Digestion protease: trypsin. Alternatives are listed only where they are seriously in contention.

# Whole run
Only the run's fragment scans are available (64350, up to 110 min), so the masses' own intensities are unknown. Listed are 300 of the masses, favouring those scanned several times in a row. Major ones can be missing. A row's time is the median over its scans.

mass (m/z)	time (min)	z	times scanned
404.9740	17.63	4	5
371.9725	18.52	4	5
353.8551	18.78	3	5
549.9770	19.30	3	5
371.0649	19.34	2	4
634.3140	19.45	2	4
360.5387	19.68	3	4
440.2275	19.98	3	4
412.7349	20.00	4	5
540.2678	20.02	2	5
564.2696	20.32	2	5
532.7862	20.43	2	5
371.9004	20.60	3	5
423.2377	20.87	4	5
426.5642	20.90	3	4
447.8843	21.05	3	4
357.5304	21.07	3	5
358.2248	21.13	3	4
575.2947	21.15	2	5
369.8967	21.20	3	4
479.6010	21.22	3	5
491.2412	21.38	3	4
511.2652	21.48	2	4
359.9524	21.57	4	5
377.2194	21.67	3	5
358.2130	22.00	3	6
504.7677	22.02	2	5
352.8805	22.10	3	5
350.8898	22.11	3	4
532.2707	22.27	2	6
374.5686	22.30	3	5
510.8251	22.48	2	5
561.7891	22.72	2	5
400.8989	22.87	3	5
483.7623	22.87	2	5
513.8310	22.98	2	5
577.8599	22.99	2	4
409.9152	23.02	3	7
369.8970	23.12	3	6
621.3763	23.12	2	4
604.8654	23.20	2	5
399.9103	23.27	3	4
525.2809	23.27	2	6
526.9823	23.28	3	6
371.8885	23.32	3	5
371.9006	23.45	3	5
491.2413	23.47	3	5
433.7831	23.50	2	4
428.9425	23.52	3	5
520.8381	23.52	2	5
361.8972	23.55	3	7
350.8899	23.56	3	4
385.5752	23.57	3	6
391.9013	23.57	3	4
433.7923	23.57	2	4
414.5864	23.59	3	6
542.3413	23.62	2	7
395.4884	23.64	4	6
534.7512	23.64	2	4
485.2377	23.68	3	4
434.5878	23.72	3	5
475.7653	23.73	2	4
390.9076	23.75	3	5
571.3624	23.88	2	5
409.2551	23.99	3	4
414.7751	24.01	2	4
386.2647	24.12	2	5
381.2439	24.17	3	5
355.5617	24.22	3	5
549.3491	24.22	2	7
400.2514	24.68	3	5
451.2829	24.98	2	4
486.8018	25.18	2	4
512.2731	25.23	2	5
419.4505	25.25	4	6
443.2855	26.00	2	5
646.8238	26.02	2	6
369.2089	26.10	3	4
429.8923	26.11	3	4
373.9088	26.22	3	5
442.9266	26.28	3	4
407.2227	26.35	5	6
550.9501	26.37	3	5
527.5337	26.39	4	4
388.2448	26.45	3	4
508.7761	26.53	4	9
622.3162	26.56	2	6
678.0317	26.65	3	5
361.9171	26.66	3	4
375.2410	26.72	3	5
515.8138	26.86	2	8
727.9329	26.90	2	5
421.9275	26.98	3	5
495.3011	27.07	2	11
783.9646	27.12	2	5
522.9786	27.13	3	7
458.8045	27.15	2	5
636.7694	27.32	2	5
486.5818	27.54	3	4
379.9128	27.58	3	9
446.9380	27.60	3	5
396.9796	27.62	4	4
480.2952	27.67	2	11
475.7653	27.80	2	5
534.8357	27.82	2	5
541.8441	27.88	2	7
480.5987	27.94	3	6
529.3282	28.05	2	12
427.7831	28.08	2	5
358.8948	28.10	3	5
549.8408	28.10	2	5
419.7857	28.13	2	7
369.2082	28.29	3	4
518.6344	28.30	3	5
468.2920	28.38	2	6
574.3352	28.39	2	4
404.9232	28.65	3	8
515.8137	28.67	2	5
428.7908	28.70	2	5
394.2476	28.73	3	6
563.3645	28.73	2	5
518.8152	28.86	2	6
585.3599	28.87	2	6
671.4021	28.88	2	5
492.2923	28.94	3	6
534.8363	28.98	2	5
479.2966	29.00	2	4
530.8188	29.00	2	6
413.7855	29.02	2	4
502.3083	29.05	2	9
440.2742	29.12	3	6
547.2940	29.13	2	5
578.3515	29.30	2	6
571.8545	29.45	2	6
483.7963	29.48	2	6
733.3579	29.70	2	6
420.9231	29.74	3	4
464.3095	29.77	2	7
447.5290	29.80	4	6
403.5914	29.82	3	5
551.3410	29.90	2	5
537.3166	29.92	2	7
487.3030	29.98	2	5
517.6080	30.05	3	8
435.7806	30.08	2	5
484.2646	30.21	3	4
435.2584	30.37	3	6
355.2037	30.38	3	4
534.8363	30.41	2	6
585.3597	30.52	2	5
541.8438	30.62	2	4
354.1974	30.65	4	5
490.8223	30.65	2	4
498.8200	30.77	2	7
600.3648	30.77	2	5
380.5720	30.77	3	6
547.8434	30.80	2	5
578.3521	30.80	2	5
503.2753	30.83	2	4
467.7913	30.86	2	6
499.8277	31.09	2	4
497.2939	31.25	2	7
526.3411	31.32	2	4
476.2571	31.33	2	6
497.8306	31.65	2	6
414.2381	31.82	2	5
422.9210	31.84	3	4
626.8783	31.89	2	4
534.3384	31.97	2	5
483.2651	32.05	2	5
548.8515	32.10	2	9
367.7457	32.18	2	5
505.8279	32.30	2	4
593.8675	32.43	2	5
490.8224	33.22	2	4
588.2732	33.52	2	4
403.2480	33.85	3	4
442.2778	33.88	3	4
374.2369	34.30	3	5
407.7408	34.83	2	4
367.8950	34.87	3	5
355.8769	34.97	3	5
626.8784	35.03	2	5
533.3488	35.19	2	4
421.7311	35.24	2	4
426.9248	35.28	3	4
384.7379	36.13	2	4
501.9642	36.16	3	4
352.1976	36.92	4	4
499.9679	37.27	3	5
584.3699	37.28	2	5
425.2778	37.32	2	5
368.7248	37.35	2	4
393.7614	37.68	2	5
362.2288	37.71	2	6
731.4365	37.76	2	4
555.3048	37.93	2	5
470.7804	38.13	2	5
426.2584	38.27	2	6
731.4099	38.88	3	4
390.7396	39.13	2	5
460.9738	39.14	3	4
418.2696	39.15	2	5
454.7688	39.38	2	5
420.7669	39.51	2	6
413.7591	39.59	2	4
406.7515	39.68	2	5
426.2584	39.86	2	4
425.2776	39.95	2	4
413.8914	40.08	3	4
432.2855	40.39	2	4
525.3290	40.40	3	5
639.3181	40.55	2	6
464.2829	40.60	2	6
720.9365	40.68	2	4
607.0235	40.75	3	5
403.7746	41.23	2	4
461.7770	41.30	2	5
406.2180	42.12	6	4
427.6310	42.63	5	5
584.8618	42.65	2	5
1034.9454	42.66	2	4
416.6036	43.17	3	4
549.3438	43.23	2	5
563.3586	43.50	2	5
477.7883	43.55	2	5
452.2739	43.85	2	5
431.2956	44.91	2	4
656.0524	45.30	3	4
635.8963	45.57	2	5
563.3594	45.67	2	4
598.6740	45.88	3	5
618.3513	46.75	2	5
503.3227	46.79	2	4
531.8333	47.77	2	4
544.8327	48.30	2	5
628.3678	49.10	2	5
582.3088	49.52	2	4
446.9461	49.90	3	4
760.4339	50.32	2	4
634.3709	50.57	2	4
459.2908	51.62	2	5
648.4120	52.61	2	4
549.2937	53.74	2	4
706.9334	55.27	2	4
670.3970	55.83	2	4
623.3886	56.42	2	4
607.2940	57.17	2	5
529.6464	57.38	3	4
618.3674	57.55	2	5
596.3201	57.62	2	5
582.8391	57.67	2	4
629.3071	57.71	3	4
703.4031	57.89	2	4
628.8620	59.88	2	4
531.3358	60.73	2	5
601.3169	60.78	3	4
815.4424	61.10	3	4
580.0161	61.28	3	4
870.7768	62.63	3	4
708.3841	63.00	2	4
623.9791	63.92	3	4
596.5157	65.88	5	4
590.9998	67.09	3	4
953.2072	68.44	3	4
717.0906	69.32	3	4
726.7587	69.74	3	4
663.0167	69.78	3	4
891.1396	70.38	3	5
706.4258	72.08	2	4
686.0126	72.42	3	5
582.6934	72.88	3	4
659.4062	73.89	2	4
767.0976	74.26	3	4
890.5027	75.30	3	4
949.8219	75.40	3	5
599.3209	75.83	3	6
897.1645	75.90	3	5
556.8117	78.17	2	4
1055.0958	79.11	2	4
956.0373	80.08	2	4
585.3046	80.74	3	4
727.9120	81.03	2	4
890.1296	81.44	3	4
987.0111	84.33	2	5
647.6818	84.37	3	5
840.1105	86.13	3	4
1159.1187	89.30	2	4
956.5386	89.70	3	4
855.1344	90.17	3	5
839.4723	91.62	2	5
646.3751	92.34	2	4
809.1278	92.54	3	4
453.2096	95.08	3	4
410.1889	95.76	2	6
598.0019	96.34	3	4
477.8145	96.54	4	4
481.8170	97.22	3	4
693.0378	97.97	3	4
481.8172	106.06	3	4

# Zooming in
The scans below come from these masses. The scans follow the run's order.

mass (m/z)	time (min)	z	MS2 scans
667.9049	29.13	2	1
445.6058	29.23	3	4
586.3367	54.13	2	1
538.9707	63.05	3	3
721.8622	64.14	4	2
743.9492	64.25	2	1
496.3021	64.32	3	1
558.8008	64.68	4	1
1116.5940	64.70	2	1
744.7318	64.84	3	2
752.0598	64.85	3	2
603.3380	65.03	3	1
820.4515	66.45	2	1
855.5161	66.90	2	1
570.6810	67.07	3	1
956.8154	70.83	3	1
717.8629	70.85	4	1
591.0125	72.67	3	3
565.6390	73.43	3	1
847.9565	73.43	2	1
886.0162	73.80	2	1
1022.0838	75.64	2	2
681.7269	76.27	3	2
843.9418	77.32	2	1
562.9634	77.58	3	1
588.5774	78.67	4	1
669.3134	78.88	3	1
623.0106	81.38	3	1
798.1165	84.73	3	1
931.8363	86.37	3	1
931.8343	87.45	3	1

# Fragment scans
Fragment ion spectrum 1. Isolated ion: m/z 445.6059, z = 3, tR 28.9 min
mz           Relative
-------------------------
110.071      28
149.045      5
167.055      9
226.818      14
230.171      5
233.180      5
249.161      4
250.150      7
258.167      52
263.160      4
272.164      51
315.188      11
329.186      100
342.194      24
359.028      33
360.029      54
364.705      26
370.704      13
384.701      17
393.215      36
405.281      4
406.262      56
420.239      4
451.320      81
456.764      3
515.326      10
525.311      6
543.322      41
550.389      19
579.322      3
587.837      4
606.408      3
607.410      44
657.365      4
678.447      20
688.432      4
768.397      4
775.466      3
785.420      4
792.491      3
Proposed peptides: {"(+304.21)-THNAGVK(+304.21)": "confident, 99%"}
Peak labels:
mz,ion
329.186,b3²⁺
451.320,y1
406.262,b1
272.164,b2²⁺
607.410,y3
543.322,b2
393.215,b5²⁺
110.071,Imm-H
364.705,b4²⁺
678.447,y4
550.389,y2
384.701,b5-NH3²⁺
515.326,a2
525.311,b2-H2O
263.160,b2-H2O²⁺
657.365,b3
768.397,b5-NH3
785.420,b5
792.491,y5
456.764,y6-NH3²⁺
775.466,y5-NH3

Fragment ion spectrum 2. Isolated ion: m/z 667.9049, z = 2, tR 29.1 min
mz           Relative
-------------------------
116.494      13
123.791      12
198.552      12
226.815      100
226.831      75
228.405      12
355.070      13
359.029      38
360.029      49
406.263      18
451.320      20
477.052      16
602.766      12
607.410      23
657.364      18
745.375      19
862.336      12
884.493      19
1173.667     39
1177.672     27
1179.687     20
The same neutral mass as scan 1, at another charge and at about the same time. Recurring here: scan 1's b1, b3, y1 and y3.
Proposed peptides: {"(+304.21)-THNAGVK(+304.21)": "fairly confident, 90%"}
Peak labels:
mz,ion
607.410,y3
451.320,y1
884.493,b6
657.364,b3
406.263,b1

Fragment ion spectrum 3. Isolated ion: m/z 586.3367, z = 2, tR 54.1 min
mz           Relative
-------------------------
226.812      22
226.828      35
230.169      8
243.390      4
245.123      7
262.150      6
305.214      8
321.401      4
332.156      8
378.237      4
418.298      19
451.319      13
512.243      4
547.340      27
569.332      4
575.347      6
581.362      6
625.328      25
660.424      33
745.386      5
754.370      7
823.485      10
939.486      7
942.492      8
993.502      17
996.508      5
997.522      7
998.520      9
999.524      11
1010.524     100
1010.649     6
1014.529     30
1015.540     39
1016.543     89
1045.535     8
Proposed peptides: {"(+304.21)-IEIYSSR": "confident, 99%"}
Peak labels:
mz,ion
660.424,b3
547.340,b2
625.328,y5
418.298,b1
823.485,b4
332.156,y3-NH3
305.214,whole tag
245.123,y2-NH3
754.370,y6
262.150,y2
512.243,y4

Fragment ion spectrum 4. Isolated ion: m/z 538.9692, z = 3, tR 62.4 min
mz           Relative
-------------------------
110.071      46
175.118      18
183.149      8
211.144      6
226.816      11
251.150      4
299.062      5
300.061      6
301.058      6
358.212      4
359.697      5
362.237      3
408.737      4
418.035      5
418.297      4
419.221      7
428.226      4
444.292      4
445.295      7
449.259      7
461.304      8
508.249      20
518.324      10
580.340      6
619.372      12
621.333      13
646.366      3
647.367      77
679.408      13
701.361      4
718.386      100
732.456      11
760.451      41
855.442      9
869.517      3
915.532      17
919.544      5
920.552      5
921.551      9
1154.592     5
Proposed peptides: no reliable match

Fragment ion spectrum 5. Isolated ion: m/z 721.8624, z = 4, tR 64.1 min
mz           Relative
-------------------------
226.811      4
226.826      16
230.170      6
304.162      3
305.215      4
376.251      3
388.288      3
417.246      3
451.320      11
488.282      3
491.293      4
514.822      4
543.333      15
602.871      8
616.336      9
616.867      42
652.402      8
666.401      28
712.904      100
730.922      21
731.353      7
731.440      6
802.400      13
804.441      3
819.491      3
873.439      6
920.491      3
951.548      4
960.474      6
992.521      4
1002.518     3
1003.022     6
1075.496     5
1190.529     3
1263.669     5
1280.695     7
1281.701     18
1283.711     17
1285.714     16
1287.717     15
Proposed peptides: {"(+304.21)-SK(+304.21)GFGFVEM(+15.99)SDDSAADQAIER": "confident, 99%"}
Peak labels:
mz,ion
616.867,b6²⁺
666.401,b7²⁺
730.922,b8²⁺
543.333,b5²⁺
802.400,y7
616.336,y5
960.474,y9
873.439,y8
1075.496,y10
305.215,whole tag
514.822,b4²⁺
1190.529,y11
304.162,y2
417.246,y3
488.282,y4
804.441,b9²⁺

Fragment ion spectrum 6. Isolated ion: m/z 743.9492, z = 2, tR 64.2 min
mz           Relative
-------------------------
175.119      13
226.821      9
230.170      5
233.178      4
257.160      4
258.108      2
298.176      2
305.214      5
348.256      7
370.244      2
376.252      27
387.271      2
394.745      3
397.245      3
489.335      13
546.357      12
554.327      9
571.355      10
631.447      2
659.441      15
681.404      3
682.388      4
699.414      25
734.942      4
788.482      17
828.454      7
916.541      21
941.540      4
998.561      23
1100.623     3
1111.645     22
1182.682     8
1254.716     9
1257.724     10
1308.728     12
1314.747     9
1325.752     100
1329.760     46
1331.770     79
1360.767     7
Proposed peptides: {"(+304.21)-AIGIEQPSLVR": "confident, 99%"}
Peak labels:
mz,ion
376.252,b1
699.414,y6
998.561,y9
1111.645,y10
916.541,b6
788.482,b5
659.441,b4
489.335,b2
175.119,y1
546.357,b3
571.355,y5
554.327,y5-NH3
828.454,y7
348.256,a1
305.214,whole tag
682.388,y6-NH3
941.540,y8
734.942,p-H2O²⁺
257.160,y2-NH3
681.404,y6-H2O
397.245,PSLV internal
1100.623,b8
298.176,PSL internal
370.244,y3-NH3
387.271,y3
258.108,EQ internal
631.447,a4

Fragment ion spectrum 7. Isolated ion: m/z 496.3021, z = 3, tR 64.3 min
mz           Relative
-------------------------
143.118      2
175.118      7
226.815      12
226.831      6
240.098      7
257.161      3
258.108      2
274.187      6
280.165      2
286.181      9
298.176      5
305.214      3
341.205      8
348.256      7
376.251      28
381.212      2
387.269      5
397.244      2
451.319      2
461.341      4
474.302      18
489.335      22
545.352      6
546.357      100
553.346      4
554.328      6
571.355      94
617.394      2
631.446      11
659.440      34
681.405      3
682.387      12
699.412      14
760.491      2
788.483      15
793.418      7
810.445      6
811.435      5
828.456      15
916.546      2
The same neutral mass as scan 6, at another charge and at about the same time. Shared peaks include scan 6's b4, b5, b6, y1, y3, y5, y6 and y7.
Proposed peptides: {"(+304.21)-AIGIEQPSLVR": "confident, 99%"}
Peak labels:
mz,ion
546.357,b3
571.355,y5
659.440,b4
376.251,b1
489.335,b2
474.302,y4
828.456,y7
788.483,b5
699.412,y6
682.387,y6-NH3
631.446,a4
286.181,y5²⁺
341.205,y6-H2O²⁺
240.098,EQ-H2O internal
175.118,y1
348.256,a1
274.187,y2
554.328,y5-NH3
810.445,y7-H2O
298.176,PSL internal
811.435,y7-NH3
387.269,y3
461.341,a2
553.346,y5-H2O
305.214,whole tag
257.161,y2-NH3
681.405,y6-H2O
258.108,EQ internal
280.165,PSL-H2O internal
397.244,PSLV internal
760.491,a5
916.546,b6

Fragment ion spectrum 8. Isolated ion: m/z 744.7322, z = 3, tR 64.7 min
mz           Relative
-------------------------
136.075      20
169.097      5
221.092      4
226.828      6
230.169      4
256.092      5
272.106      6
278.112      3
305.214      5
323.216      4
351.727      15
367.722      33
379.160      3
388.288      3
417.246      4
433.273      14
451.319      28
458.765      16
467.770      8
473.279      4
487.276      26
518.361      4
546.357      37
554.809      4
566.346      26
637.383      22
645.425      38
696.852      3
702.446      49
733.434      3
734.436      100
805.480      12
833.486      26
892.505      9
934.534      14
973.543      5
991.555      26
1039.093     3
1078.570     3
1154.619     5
Proposed peptides: {"(+304.21)-GAIVGMTGYGESAPADK(+304.21)": "confident, 99%"}
Peak labels:
mz,ion
734.436,y4
702.446,b5
645.425,b4
546.357,b3
367.722,y4²⁺
451.319,y1
991.555,b8
566.346,y2
833.486,b6
637.383,y3
136.075,Imm-Y
433.273,b2
934.534,b7
805.480,y5
892.505,y6
973.543,b8-H2O
169.097,AP internal
1154.619,b9
305.214,whole tag
518.361,a3
221.092,GY internal
379.160,TGYG internal
1078.570,y8
278.112,GYG internal

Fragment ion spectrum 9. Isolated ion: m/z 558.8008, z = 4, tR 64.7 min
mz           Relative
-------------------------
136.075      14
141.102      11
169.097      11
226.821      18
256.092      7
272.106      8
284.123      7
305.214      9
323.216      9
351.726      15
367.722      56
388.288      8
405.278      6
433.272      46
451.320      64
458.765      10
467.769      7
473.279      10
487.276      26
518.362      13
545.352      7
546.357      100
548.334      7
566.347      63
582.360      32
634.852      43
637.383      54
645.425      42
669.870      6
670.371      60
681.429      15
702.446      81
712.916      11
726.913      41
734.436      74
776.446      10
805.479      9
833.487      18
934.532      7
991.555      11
The same neutral mass as scan 8, at another charge and at about the same time. The peaks in common include that scan's b7, b8, y1, y2, y3, y4, y4²⁺ and y5.
Proposed peptides: {"(+304.21)-GAIVGMTGYGESAPADK(+304.21)": "confident, 99%"}
Peak labels:
mz,ion
546.357,b3
702.446,b5
734.436,y4
451.320,y1
566.347,y2
367.722,y4²⁺
637.383,y3
433.272,b2
645.425,b4
833.487,b6
136.075,Imm-Y
518.362,a3
169.097,AP internal
141.102,AP-CO internal
991.555,b8
805.479,y5
305.214,whole tag
548.334,y2-H2O
284.123,PAD internal
934.532,b7
405.278,a2

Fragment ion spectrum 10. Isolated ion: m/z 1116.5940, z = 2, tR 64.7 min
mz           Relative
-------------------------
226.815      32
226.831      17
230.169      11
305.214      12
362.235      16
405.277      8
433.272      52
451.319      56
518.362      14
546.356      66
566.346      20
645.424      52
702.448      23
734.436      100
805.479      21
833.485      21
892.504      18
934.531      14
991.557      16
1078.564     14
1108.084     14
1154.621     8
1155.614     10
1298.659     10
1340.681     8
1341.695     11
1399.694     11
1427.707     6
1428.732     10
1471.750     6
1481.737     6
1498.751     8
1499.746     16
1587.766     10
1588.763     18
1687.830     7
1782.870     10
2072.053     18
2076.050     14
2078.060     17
Same neutral mass as scan 9, at another charge and at about the same time. The peaks in common include scan 9's b5, b6, b7, b8, y1, y2, y4 and y5.
Proposed peptides: {"(+304.21)-GAIVGMTGYGESAPADK(+304.21)": "confident, 99%"}
Peak labels:
mz,ion
734.436,y4
546.356,b3
451.319,y1
645.424,b4
433.272,b2
702.448,b5
833.485,b6
805.479,y5
566.346,y2
1588.763,y13 isotope
892.504,y6
362.235,b1
991.557,b8
518.362,a3
934.531,b7
1078.564,y8
1108.084,p-NH3²⁺
305.214,whole tag
1341.695,b11 isotope
1399.694,y11
1587.766,y13
1298.659,y10
405.277,a2
1154.621,b9
1340.681,b11
1498.751,b13
1427.707,b12

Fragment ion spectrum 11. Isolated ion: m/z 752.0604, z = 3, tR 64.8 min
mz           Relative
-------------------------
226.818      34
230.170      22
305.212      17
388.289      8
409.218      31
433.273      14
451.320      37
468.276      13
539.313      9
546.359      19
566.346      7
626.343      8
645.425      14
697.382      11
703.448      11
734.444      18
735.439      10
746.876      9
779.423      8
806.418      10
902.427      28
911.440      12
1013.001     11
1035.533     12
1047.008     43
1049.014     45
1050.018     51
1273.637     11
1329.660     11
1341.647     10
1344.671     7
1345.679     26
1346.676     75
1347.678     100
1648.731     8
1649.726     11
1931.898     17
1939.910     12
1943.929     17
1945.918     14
Proposed peptides: {"(+304.21)-GAIVGMTGYGESAPADK(+304.21) and a sodium ion in place of a proton (+21.982 Da), position not fixed by the fragments": "tentative, 40%"}
Peak labels:
mz,ion
451.320,y1
546.359,b3
734.444,y4
305.212,whole tag
645.425,b4
433.273,b2
1344.671,b11-H2O
566.346,y2

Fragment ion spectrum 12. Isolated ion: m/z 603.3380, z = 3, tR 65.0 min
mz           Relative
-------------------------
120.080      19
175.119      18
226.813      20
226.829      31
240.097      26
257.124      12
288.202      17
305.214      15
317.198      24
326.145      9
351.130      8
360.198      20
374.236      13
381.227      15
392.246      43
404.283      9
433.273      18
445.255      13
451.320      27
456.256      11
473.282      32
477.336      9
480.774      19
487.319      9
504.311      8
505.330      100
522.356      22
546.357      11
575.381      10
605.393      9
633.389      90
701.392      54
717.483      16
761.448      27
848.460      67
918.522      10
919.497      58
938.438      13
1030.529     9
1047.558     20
Proposed peptides: {"(+304.21)-SLQQQAFVEIGQR": "confident, 99%"}
Peak labels:
mz,ion
505.330,b2
633.389,b3
848.460,y7
919.497,y8
701.392,y6
392.246,b1
473.282,y4
761.448,b4
1047.558,y9
360.198,y3
120.080,Imm-F
175.119,y1
305.214,whole tag
257.124,QQ internal
456.256,y4-NH3
487.319,b2-H2O
477.336,a2
1030.529,y9-NH3
605.393,a3

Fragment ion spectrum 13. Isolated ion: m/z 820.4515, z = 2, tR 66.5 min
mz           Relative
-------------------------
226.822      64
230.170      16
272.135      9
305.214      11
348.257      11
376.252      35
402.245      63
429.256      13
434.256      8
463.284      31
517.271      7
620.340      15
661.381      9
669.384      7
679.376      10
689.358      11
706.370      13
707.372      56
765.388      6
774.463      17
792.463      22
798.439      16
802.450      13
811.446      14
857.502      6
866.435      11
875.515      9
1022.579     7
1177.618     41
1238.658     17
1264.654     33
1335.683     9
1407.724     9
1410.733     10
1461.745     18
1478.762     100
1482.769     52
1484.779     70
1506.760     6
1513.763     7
Proposed peptides: {"(+304.21)-ASPTLTFTDINR": "confident, 99%"}
Peak labels:
mz,ion
402.245,y3
1177.618,y10
376.252,b1
1264.654,y11
463.284,b2
774.463,b5
1238.658,b9
811.446,p-H2O²⁺
348.257,a1
866.435,y7
305.214,whole tag
661.381,b4
875.515,b6
272.135,y2-NH3
1022.579,b7
517.271,y4
765.388,y6
857.502,b6-H2O

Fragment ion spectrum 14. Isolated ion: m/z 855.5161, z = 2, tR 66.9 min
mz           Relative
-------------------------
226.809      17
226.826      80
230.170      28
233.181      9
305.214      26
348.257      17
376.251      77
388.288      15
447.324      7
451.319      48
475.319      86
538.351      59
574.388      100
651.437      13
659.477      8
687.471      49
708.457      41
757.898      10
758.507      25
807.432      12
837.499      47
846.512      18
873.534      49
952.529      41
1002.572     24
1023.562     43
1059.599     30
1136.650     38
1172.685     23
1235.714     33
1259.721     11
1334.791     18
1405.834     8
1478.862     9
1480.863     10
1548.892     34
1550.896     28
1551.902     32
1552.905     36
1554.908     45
Proposed peptides: {"(+304.21)-AVVLADEGISK(+304.21)": "confident, 99%"}
Peak labels:
mz,ion
574.388,b3
475.319,b2
376.251,b1
538.351,y2
873.534,b6
687.471,b4
451.319,y1
837.499,y5
1023.562,y7
952.529,y6
708.457,y4
1136.650,y8
1235.714,y9
1059.599,b8
305.214,whole tag
758.507,b5
1002.572,b7
1172.685,b9
846.512,p-H2O²⁺
1334.791,y10
348.257,a1
651.437,y3
1259.721,b10
659.477,a4
447.324,a2

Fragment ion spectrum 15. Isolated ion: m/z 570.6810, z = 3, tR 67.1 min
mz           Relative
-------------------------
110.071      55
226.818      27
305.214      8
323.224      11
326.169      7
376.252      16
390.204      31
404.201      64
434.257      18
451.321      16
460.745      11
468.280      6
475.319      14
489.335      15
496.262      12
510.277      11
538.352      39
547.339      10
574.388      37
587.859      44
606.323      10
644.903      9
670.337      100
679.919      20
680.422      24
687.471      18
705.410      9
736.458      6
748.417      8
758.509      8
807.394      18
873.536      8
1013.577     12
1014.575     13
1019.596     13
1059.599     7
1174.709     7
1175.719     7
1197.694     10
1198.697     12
Same neutral mass as scan 14, in a different charge state and at about the same time. Recurring here: that scan's b2, b3, b4, b5, b6, b8, y1 and y2.
Proposed peptides: {"(+304.21)-AVVLADEGISK(+304.21)": "confident, 99%"}
Peak labels:
mz,ion
538.352,y2
574.388,b3
687.471,b4
451.321,y1
376.252,b1
475.319,b2
758.509,b5
873.536,b6
305.214,whole tag
1059.599,b8
Likely also present: (+304.21)-YSDHIALPVEIEK(+304.21)R (4+, m/z 570.33): b3 670.337, y3 736.458, b4 807.394, y7 1174.709

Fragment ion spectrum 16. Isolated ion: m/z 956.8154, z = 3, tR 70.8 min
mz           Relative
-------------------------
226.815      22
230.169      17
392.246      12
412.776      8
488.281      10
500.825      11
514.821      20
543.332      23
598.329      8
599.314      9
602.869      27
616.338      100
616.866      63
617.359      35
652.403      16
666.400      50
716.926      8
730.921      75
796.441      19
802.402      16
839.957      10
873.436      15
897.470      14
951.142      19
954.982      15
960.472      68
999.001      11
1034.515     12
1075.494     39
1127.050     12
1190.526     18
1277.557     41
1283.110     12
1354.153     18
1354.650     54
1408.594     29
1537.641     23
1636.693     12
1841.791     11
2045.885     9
Compared with scan 5, the neutral mass is about 16.00 Da lighter. Recurring here: scan 5's b8²⁺, y4, y5, y7, y8, y9, y10 and y11. Shifted by that mass, divided by the ion's charge: that scan's b9²⁺ to 796.441.
Proposed peptides: {"(+304.21)-SK(+304.21)GFGFVEMSDDSAADQAIER": "confident, 99%"}
Peak labels:
mz,ion
616.338,y5
730.921,b8²⁺
960.472,y9
616.866,b6²⁺
666.400,b7²⁺
1277.557,y12
1075.494,y10
1408.594,y13
1537.641,y14
543.332,b5²⁺
514.821,b4²⁺
951.142,p-NH3³⁺
796.441,b9²⁺
1190.526,y11
802.402,y7
954.982,b12²⁺
873.436,y8
897.470,b11²⁺
392.246,b1
1636.693,y15
1127.050,b16²⁺
488.281,y4
839.957,b10²⁺
599.314,y5-NH3
412.776,b2²⁺
598.329,y5-H2O

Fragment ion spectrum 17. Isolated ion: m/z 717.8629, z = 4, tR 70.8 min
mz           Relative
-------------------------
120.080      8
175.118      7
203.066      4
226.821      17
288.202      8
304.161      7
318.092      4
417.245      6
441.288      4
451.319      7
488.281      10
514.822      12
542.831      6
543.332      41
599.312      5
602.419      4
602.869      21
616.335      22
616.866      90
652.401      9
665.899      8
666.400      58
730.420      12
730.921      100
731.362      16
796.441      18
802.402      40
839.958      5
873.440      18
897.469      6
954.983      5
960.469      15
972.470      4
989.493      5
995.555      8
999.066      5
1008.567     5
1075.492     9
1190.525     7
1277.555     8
The same neutral mass as scan 16, in a different charge state and at about the same time. Shared peaks include scan 16's y4, y5, y7, y8, y9, y10, y11 and y12.
Proposed peptides: {"(+304.21)-SK(+304.21)GFGFVEMSDDSAADQAIER": "confident, 98%"}
Peak labels:
mz,ion
730.921,b8²⁺
616.866,b6²⁺
666.400,b7²⁺
543.332,b5²⁺
802.402,y7
616.335,y5
796.441,b9²⁺
873.440,y8
731.362,y6
960.469,y9
514.822,b4²⁺
488.281,y4
1075.492,y10
1277.555,y12
120.080,Imm-F
175.118,y1
1190.525,y11
304.161,y2
417.245,y3
897.469,b11²⁺
954.983,b12²⁺
599.312,y5-NH3
989.493,b13-H2O²⁺
839.958,b10²⁺
318.092,SDD internal
441.288,b3²⁺
203.066,SD internal

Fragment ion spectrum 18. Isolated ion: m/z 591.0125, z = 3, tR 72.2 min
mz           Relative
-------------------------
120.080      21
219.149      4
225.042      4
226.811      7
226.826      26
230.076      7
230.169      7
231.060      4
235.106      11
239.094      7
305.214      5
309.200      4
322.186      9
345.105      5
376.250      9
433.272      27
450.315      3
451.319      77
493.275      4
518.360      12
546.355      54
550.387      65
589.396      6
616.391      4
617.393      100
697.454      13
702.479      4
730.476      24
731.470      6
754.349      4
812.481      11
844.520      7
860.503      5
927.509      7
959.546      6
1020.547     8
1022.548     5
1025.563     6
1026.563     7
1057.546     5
Proposed peptides: {"(+304.21)-AGIALNDN(+0.98)FVK(+304.21)": "confident, 99%"}
Peak labels:
mz,ion
617.393,b4
451.319,y1
550.387,y2
546.355,b3
433.272,b2
730.476,b5
120.080,Imm-F
697.454,y3
518.360,a3
812.481,y4
376.250,b1
844.520,b6
230.076,ND internal
927.509,y5
959.546,b7
589.396,a4
305.214,whole tag
345.105,NDN(+0.98) internal
1057.546,b8-NH3
231.060,DN(+0.98) internal
702.479,a5

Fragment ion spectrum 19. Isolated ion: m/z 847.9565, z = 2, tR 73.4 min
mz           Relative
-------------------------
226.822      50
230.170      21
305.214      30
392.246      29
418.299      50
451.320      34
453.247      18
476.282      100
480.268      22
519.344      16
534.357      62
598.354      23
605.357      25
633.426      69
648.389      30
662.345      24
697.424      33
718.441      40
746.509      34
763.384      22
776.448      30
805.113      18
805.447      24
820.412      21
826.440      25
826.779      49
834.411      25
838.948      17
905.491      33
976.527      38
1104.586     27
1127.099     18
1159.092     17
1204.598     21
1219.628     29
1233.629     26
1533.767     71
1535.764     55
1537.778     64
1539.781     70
Proposed peptides: {"(+304.21)-SVNIWEADLSTR": "confident, 99%"}
Peak labels:
mz,ion
476.282,y4
718.441,b4
305.214,whole tag
1219.628,b8
392.246,b1
605.357,b3
662.345,y6
1204.598,y10
838.948,p-H2O²⁺
Likely also present: (+304.21)-ITEQEAQEM(+15.99)VDHLVM(+15.99)K(+304.21) (3+, m/z 847.78): y1 451.320, b2 519.344, y2 598.354, b3 648.389, y3 697.424, b4 776.448, b5 905.491, b6 976.527, b7 1104.586, b8 1233.629

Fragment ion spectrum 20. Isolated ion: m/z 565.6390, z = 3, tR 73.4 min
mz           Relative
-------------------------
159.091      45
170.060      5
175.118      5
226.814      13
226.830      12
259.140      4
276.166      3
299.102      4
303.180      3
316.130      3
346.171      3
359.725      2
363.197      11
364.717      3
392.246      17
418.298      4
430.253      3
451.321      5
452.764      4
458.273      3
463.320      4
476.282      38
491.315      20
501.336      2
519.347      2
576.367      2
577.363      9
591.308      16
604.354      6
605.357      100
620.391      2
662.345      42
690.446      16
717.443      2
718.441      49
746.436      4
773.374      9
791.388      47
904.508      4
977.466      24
Same neutral mass as scan 19, in a different charge state and at about the same time. The peaks in common include that scan's b1, b3, b4, y4 and y6.
Proposed peptides: {"(+304.21)-SVNIWEADLSTR": "confident, 99%"}
Peak labels:
mz,ion
605.357,b3
718.441,b4
791.388,y7
159.091,Imm-W
662.345,y6
476.282,y4
977.466,y8
491.315,b2
392.246,b1
690.446,a4
591.308,y5
363.197,y3
773.374,y7-H2O
577.363,a3
175.118,y1
259.140,y2-NH3
463.320,a2
276.166,y2
346.171,y3-NH3
458.273,y4-H2O
316.130,WE internal

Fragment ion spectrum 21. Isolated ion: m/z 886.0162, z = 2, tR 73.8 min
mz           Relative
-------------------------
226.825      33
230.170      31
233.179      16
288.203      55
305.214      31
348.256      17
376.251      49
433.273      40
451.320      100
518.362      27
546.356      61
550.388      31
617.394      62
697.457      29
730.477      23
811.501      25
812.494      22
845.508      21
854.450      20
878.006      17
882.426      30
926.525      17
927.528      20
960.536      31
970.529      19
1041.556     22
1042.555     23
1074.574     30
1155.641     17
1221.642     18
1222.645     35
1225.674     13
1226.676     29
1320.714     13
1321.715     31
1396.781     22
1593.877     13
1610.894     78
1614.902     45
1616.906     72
Same neutral mass as scan 18, in a different charge state, but 2 min later. A modification may sit on another residue here, which would move the fragments between the two sites. Recurring here: that scan's b1, b2, b3, b4, b5, y1, y2 and y3.
Proposed peptides: {"(+304.21)-AGIALN(+0.98)DNFVK(+304.21)": "confident, 99%"}
Peak labels:
mz,ion
451.320,y1
617.394,b4
546.356,b3
376.251,b1
433.273,b2
550.388,y2
960.536,b7
305.214,whole tag
1074.574,b8
697.457,y3
518.362,a3
811.501,y4
1042.555,y6 isotope
730.477,b5
1041.556,y6
845.508,b6
927.528,y5 isotope
1221.642,b9
926.525,y5
348.256,a1
1320.714,b10
1225.674,y8

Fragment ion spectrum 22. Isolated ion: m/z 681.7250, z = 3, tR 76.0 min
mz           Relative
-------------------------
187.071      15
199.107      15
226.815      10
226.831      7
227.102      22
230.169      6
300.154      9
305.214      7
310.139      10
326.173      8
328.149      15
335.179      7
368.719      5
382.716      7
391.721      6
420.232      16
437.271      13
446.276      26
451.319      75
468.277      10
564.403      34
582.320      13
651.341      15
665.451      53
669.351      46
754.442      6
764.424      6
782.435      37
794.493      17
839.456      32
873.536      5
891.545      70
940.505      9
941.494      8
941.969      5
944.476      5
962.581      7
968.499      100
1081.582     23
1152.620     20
Proposed peptides: {"(+304.21)-YNSLGELAPETLK(+304.21)": "confident, 99%"}
Peak labels:
mz,ion
968.499,b6
451.319,y1
891.545,y5
665.451,y3
669.351,b3
782.435,b4
564.403,y2
839.456,b5
446.276,y5²⁺
1081.582,b7
227.102,PE internal
1152.620,b8
794.493,y4
328.149,PET internal
199.107,PE-CO internal
651.341,b3-H2O
187.071,GE internal
582.320,b2
437.271,y5-H2O²⁺
468.277,b1
310.139,PET-H2O internal
940.505,a6
300.154,LGE internal
962.581,y6
305.214,whole tag
754.442,a4
764.424,b4-H2O
873.536,y5-H2O

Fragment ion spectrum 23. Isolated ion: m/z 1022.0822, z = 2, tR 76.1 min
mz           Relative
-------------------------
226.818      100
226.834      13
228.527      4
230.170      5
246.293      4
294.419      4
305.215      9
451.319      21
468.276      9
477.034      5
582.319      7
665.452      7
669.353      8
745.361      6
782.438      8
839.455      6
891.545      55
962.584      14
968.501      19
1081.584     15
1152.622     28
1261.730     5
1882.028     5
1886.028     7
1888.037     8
Same neutral mass as scan 22, at another charge and at about the same time. The peaks in common include that scan's b5, b6, b7, b8, y1, y3, y5 and y6.
Proposed peptides: {"(+304.21)-YNSLGELAPETLK(+304.21)": "confident, 99%"}
Peak labels:
mz,ion
891.545,y5
1152.622,b8
451.319,y1
968.501,b6
1081.584,b7
962.584,y6
468.276,b1
305.215,whole tag
782.438,b4
669.353,b3
582.319,b2
665.452,y3
839.455,b5
1261.730,y9

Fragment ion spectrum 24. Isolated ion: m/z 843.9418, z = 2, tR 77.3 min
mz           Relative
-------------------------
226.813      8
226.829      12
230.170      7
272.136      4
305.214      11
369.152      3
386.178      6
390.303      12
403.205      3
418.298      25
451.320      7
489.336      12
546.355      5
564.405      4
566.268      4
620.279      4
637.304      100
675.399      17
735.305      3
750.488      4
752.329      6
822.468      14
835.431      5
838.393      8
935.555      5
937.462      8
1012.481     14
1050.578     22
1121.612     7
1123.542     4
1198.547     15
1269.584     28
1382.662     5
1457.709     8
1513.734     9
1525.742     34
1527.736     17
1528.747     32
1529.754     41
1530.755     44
Proposed peptides: {"(+304.21)-LAGEFLDAYNNR": "confident, 99%"}
Peak labels:
mz,ion
637.304,y5
1269.584,y11
418.298,b1
1050.578,b7
675.399,b4
1198.547,y10
1012.481,y8
822.468,b5
390.303,a1
489.336,b2
305.214,whole tag
1121.612,b8
752.329,y6
386.178,y3-NH3
835.431,p-NH3²⁺
935.555,b6
546.355,b3
272.136,y2-NH3
566.268,y4
620.279,y5-NH3
735.305,y6-NH3
403.205,y3

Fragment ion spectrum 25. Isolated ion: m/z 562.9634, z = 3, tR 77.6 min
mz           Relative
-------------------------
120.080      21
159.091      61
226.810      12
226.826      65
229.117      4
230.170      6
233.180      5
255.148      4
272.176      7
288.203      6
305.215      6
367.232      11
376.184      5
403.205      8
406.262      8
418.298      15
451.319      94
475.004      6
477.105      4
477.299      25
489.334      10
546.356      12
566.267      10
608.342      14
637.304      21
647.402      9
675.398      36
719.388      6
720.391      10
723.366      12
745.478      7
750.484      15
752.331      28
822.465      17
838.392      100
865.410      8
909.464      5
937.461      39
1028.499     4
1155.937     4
Same neutral mass as scan 24, at another charge and at about the same time. Recurring here: scan 24's b2, b3, b4, b5, y3, y4, y5 and y6.
Proposed peptides: {"(+304.21)-LAGEFLDAYNNR": "confident, 99%"}
Peak labels:
mz,ion
675.398,b4
752.331,y6
120.080,Imm-F
637.304,y5
822.465,b5
418.298,b1
546.356,b3
489.334,b2
566.267,y4
647.402,a4
403.205,y3
865.410,y7
305.215,whole tag
376.184,FLD internal

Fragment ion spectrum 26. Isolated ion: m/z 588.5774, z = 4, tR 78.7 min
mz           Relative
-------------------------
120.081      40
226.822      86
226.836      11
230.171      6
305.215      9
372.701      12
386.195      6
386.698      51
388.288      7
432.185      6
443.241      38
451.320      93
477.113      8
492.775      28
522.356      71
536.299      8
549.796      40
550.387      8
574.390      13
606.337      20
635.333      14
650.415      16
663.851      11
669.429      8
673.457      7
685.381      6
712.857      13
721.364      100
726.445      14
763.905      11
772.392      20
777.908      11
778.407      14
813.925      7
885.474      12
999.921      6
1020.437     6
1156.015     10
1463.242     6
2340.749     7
Proposed peptides: {"(+304.21)-SENHIVNIDDLAGFAK(+304.21)": "confident, 99%"}
Peak labels:
mz,ion
721.364,b10²⁺
451.320,y1
522.356,y2
386.698,b4²⁺
120.081,Imm-F
549.796,b7²⁺
443.241,b5²⁺
492.775,b6²⁺
606.337,b8²⁺
772.392,b4
778.407,b11²⁺ isotope
726.445,y4
635.333,b3
712.857,b10-NH3²⁺
885.474,b5
663.851,b9²⁺
777.908,b11²⁺
305.215,whole tag
669.429,y3

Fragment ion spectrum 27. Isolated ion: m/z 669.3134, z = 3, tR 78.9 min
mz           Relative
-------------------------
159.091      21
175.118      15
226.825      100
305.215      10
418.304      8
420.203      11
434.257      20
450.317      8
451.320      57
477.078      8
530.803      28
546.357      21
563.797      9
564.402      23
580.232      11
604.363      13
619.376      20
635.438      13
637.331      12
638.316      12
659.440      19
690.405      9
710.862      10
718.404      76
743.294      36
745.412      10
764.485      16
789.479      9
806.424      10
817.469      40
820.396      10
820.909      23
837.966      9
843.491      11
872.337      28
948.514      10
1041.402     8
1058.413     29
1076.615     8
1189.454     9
Proposed peptides: {"(+304.21)-ELGNVMWEYC(+57.02)GMGR": "confident, 99%"}
Peak labels:
mz,ion
718.404,b4
817.469,b5
743.294,y6
1058.413,y8
872.337,y7
159.091,Imm-W
434.257,b1
175.118,y1
604.363,b3
580.232,y5
420.203,y4
305.215,whole tag
948.514,b6
690.405,a4
1189.454,y9
789.479,a5
Likely also present: (+304.21)-GALIDSQAAIEALK(+304.21) (3+, m/z 670.07): y1 451.320, b3 546.357, y2 564.402, y3 635.438, b4 659.440, y4 764.485

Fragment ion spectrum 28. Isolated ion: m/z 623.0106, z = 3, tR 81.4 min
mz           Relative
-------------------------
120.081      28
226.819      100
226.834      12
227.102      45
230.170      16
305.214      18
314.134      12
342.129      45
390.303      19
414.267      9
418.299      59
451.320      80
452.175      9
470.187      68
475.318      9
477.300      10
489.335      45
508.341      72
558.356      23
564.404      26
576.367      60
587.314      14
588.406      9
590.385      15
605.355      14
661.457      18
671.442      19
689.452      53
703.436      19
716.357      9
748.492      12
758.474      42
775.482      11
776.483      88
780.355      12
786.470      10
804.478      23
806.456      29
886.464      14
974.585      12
Proposed peptides: {"(+304.21)-LGLDTLGIETVERM(+15.99)": "confident, 99%"}
Peak labels:
mz,ion
776.483,a5
418.299,b1
804.478,b5
703.436,b4
390.303,a1
305.214,whole tag
587.314,y5-CH4SO
886.464,y8-CH4SO
974.585,b7
780.355,y6
786.470,b5-H2O
716.357,y13-H2O²⁺
475.318,b2
588.406,b3

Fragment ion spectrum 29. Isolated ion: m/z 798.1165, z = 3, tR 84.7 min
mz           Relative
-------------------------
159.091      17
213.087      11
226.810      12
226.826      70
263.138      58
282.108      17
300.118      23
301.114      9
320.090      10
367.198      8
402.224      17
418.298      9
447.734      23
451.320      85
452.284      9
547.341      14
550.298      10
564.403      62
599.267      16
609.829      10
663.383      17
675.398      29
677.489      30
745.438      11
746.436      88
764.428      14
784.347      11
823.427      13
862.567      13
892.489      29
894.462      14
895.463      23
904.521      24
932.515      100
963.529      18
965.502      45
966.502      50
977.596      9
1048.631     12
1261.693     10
Proposed peptides: {"(+304.21)-LEQAWPDSLADGQLIK(+304.21)": "confident, 99%"}
Peak labels:
mz,ion
932.515,b5
746.436,b4
451.320,y1
564.403,y2
677.489,y3
675.398,b3
904.521,a5
300.118,PDS internal
159.091,Imm-W
282.108,PDS-H2O internal
599.267,PDSLAD internal
547.341,b2
862.567,y5
1048.631,y7
213.087,PD internal
977.596,y6
301.114,DGQ internal
418.298,b1

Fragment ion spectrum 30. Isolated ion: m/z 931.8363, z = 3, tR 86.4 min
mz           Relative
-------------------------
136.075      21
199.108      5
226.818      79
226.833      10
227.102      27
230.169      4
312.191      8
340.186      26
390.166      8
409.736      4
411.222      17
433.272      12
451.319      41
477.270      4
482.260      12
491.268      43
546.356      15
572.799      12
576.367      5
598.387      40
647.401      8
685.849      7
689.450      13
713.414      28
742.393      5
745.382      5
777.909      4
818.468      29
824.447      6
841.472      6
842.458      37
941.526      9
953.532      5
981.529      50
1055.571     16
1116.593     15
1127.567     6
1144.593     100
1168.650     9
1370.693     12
Proposed peptides: {"(+304.21)-QITGNYYPELAALNVEN(+0.98)FK(+304.21)": "confident, 99%"}
Peak labels:
mz,ion
1144.593,b7
981.529,b6
451.319,y1
598.387,y2
842.458,y4
818.468,b5
713.414,y3
227.102,PE internal
340.186,PEL internal
136.075,Imm-Y
411.222,PELA internal
1055.571,y6
546.356,b2
1116.593,a7
482.260,PELAA internal
1370.693,b9
433.272,b1
1168.650,y7
941.526,y5
647.401,b3
390.166,YPE internal
824.447,y4-H2O
1127.567,b7-NH3
953.532,a6
199.108,PE-CO internal

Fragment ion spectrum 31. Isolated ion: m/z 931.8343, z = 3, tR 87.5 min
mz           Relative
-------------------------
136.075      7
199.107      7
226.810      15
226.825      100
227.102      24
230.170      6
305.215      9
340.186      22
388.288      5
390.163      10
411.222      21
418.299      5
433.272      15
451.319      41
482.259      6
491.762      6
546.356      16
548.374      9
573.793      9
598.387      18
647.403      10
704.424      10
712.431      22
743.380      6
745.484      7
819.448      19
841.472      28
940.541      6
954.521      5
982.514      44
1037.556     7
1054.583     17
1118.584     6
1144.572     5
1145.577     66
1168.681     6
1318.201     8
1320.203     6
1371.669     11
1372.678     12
The same precursor as scan 30. A modification may sit on another residue here, which would move the fragments between the two sites. Recurring here: scan 30's b1, b2, b3, y1 and y2.
Proposed peptides: {"(+304.21)-QITGN(+0.98)YYPELAALNVENFK(+304.21)": "confident, 99%"}
Peak labels:
mz,ion
1145.577,b7
982.514,b6
451.319,y1
841.472,y4
227.102,PE internal
712.431,y3
340.186,PEL internal
411.222,PELA internal
819.448,b5
598.387,y2
1054.583,y6
546.356,b2
433.272,b1
1372.678,b9 isotope
1371.669,b9
704.424,b4
647.403,b3
390.163,YPE internal
305.215,whole tag
1037.556,y6-NH3
199.107,PE-CO internal
136.075,Imm-Y
940.541,y5
482.259,PELAA internal
954.521,a6

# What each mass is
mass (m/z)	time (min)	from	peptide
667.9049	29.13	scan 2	(+304.21)-THNAGVK(+304.21)
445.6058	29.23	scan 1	(+304.21)-THNAGVK(+304.21)
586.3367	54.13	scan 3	(+304.21)-IEIYSSR
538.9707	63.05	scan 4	unknown
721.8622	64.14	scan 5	(+304.21)-SK(+304.21)GFGFVEM(+15.99)SDDSAADQAIER
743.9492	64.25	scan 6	(+304.21)-AIGIEQPSLVR
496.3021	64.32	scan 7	(+304.21)-AIGIEQPSLVR
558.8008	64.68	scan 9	(+304.21)-GAIVGMTGYGESAPADK(+304.21)
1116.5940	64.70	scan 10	(+304.21)-GAIVGMTGYGESAPADK(+304.21)
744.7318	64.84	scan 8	(+304.21)-GAIVGMTGYGESAPADK(+304.21)
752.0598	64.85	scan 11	(+304.21)-GAIVGMTGYGESAPADK(+304.21), carrying a sodium ion in place of a proton (+21.982 Da) at an undetermined site (only a guess)
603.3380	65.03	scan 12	(+304.21)-SLQQQAFVEIGQR
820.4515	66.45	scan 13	(+304.21)-ASPTLTFTDINR
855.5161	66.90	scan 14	(+304.21)-AVVLADEGISK(+304.21)
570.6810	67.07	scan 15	(+304.21)-AVVLADEGISK(+304.21)
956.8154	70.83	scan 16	(+304.21)-SK(+304.21)GFGFVEMSDDSAADQAIER
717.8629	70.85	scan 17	(+304.21)-SK(+304.21)GFGFVEMSDDSAADQAIER
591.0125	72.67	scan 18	(+304.21)-AGIALNDN(+0.98)FVK(+304.21)
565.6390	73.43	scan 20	(+304.21)-SVNIWEADLSTR
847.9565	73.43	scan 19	(+304.21)-SVNIWEADLSTR
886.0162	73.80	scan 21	(+304.21)-AGIALN(+0.98)DNFVK(+304.21)
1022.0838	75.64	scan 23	(+304.21)-YNSLGELAPETLK(+304.21)
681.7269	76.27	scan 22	(+304.21)-YNSLGELAPETLK(+304.21)
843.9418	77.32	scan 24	(+304.21)-LAGEFLDAYNNR
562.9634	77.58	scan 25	(+304.21)-LAGEFLDAYNNR
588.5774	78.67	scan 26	(+304.21)-SENHIVNIDDLAGFAK(+304.21)
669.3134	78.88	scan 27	(+304.21)-ELGNVMWEYC(+57.02)GMGR
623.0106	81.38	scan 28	(+304.21)-LGLDTLGIETVERM(+15.99)
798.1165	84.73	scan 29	(+304.21)-LEQAWPDSLADGQLIK(+304.21)
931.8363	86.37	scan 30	(+304.21)-QITGNYYPELAALNVEN(+0.98)FK(+304.21)
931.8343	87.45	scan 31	(+304.21)-QITGN(+0.98)YYPELAALNVENFK(+304.21)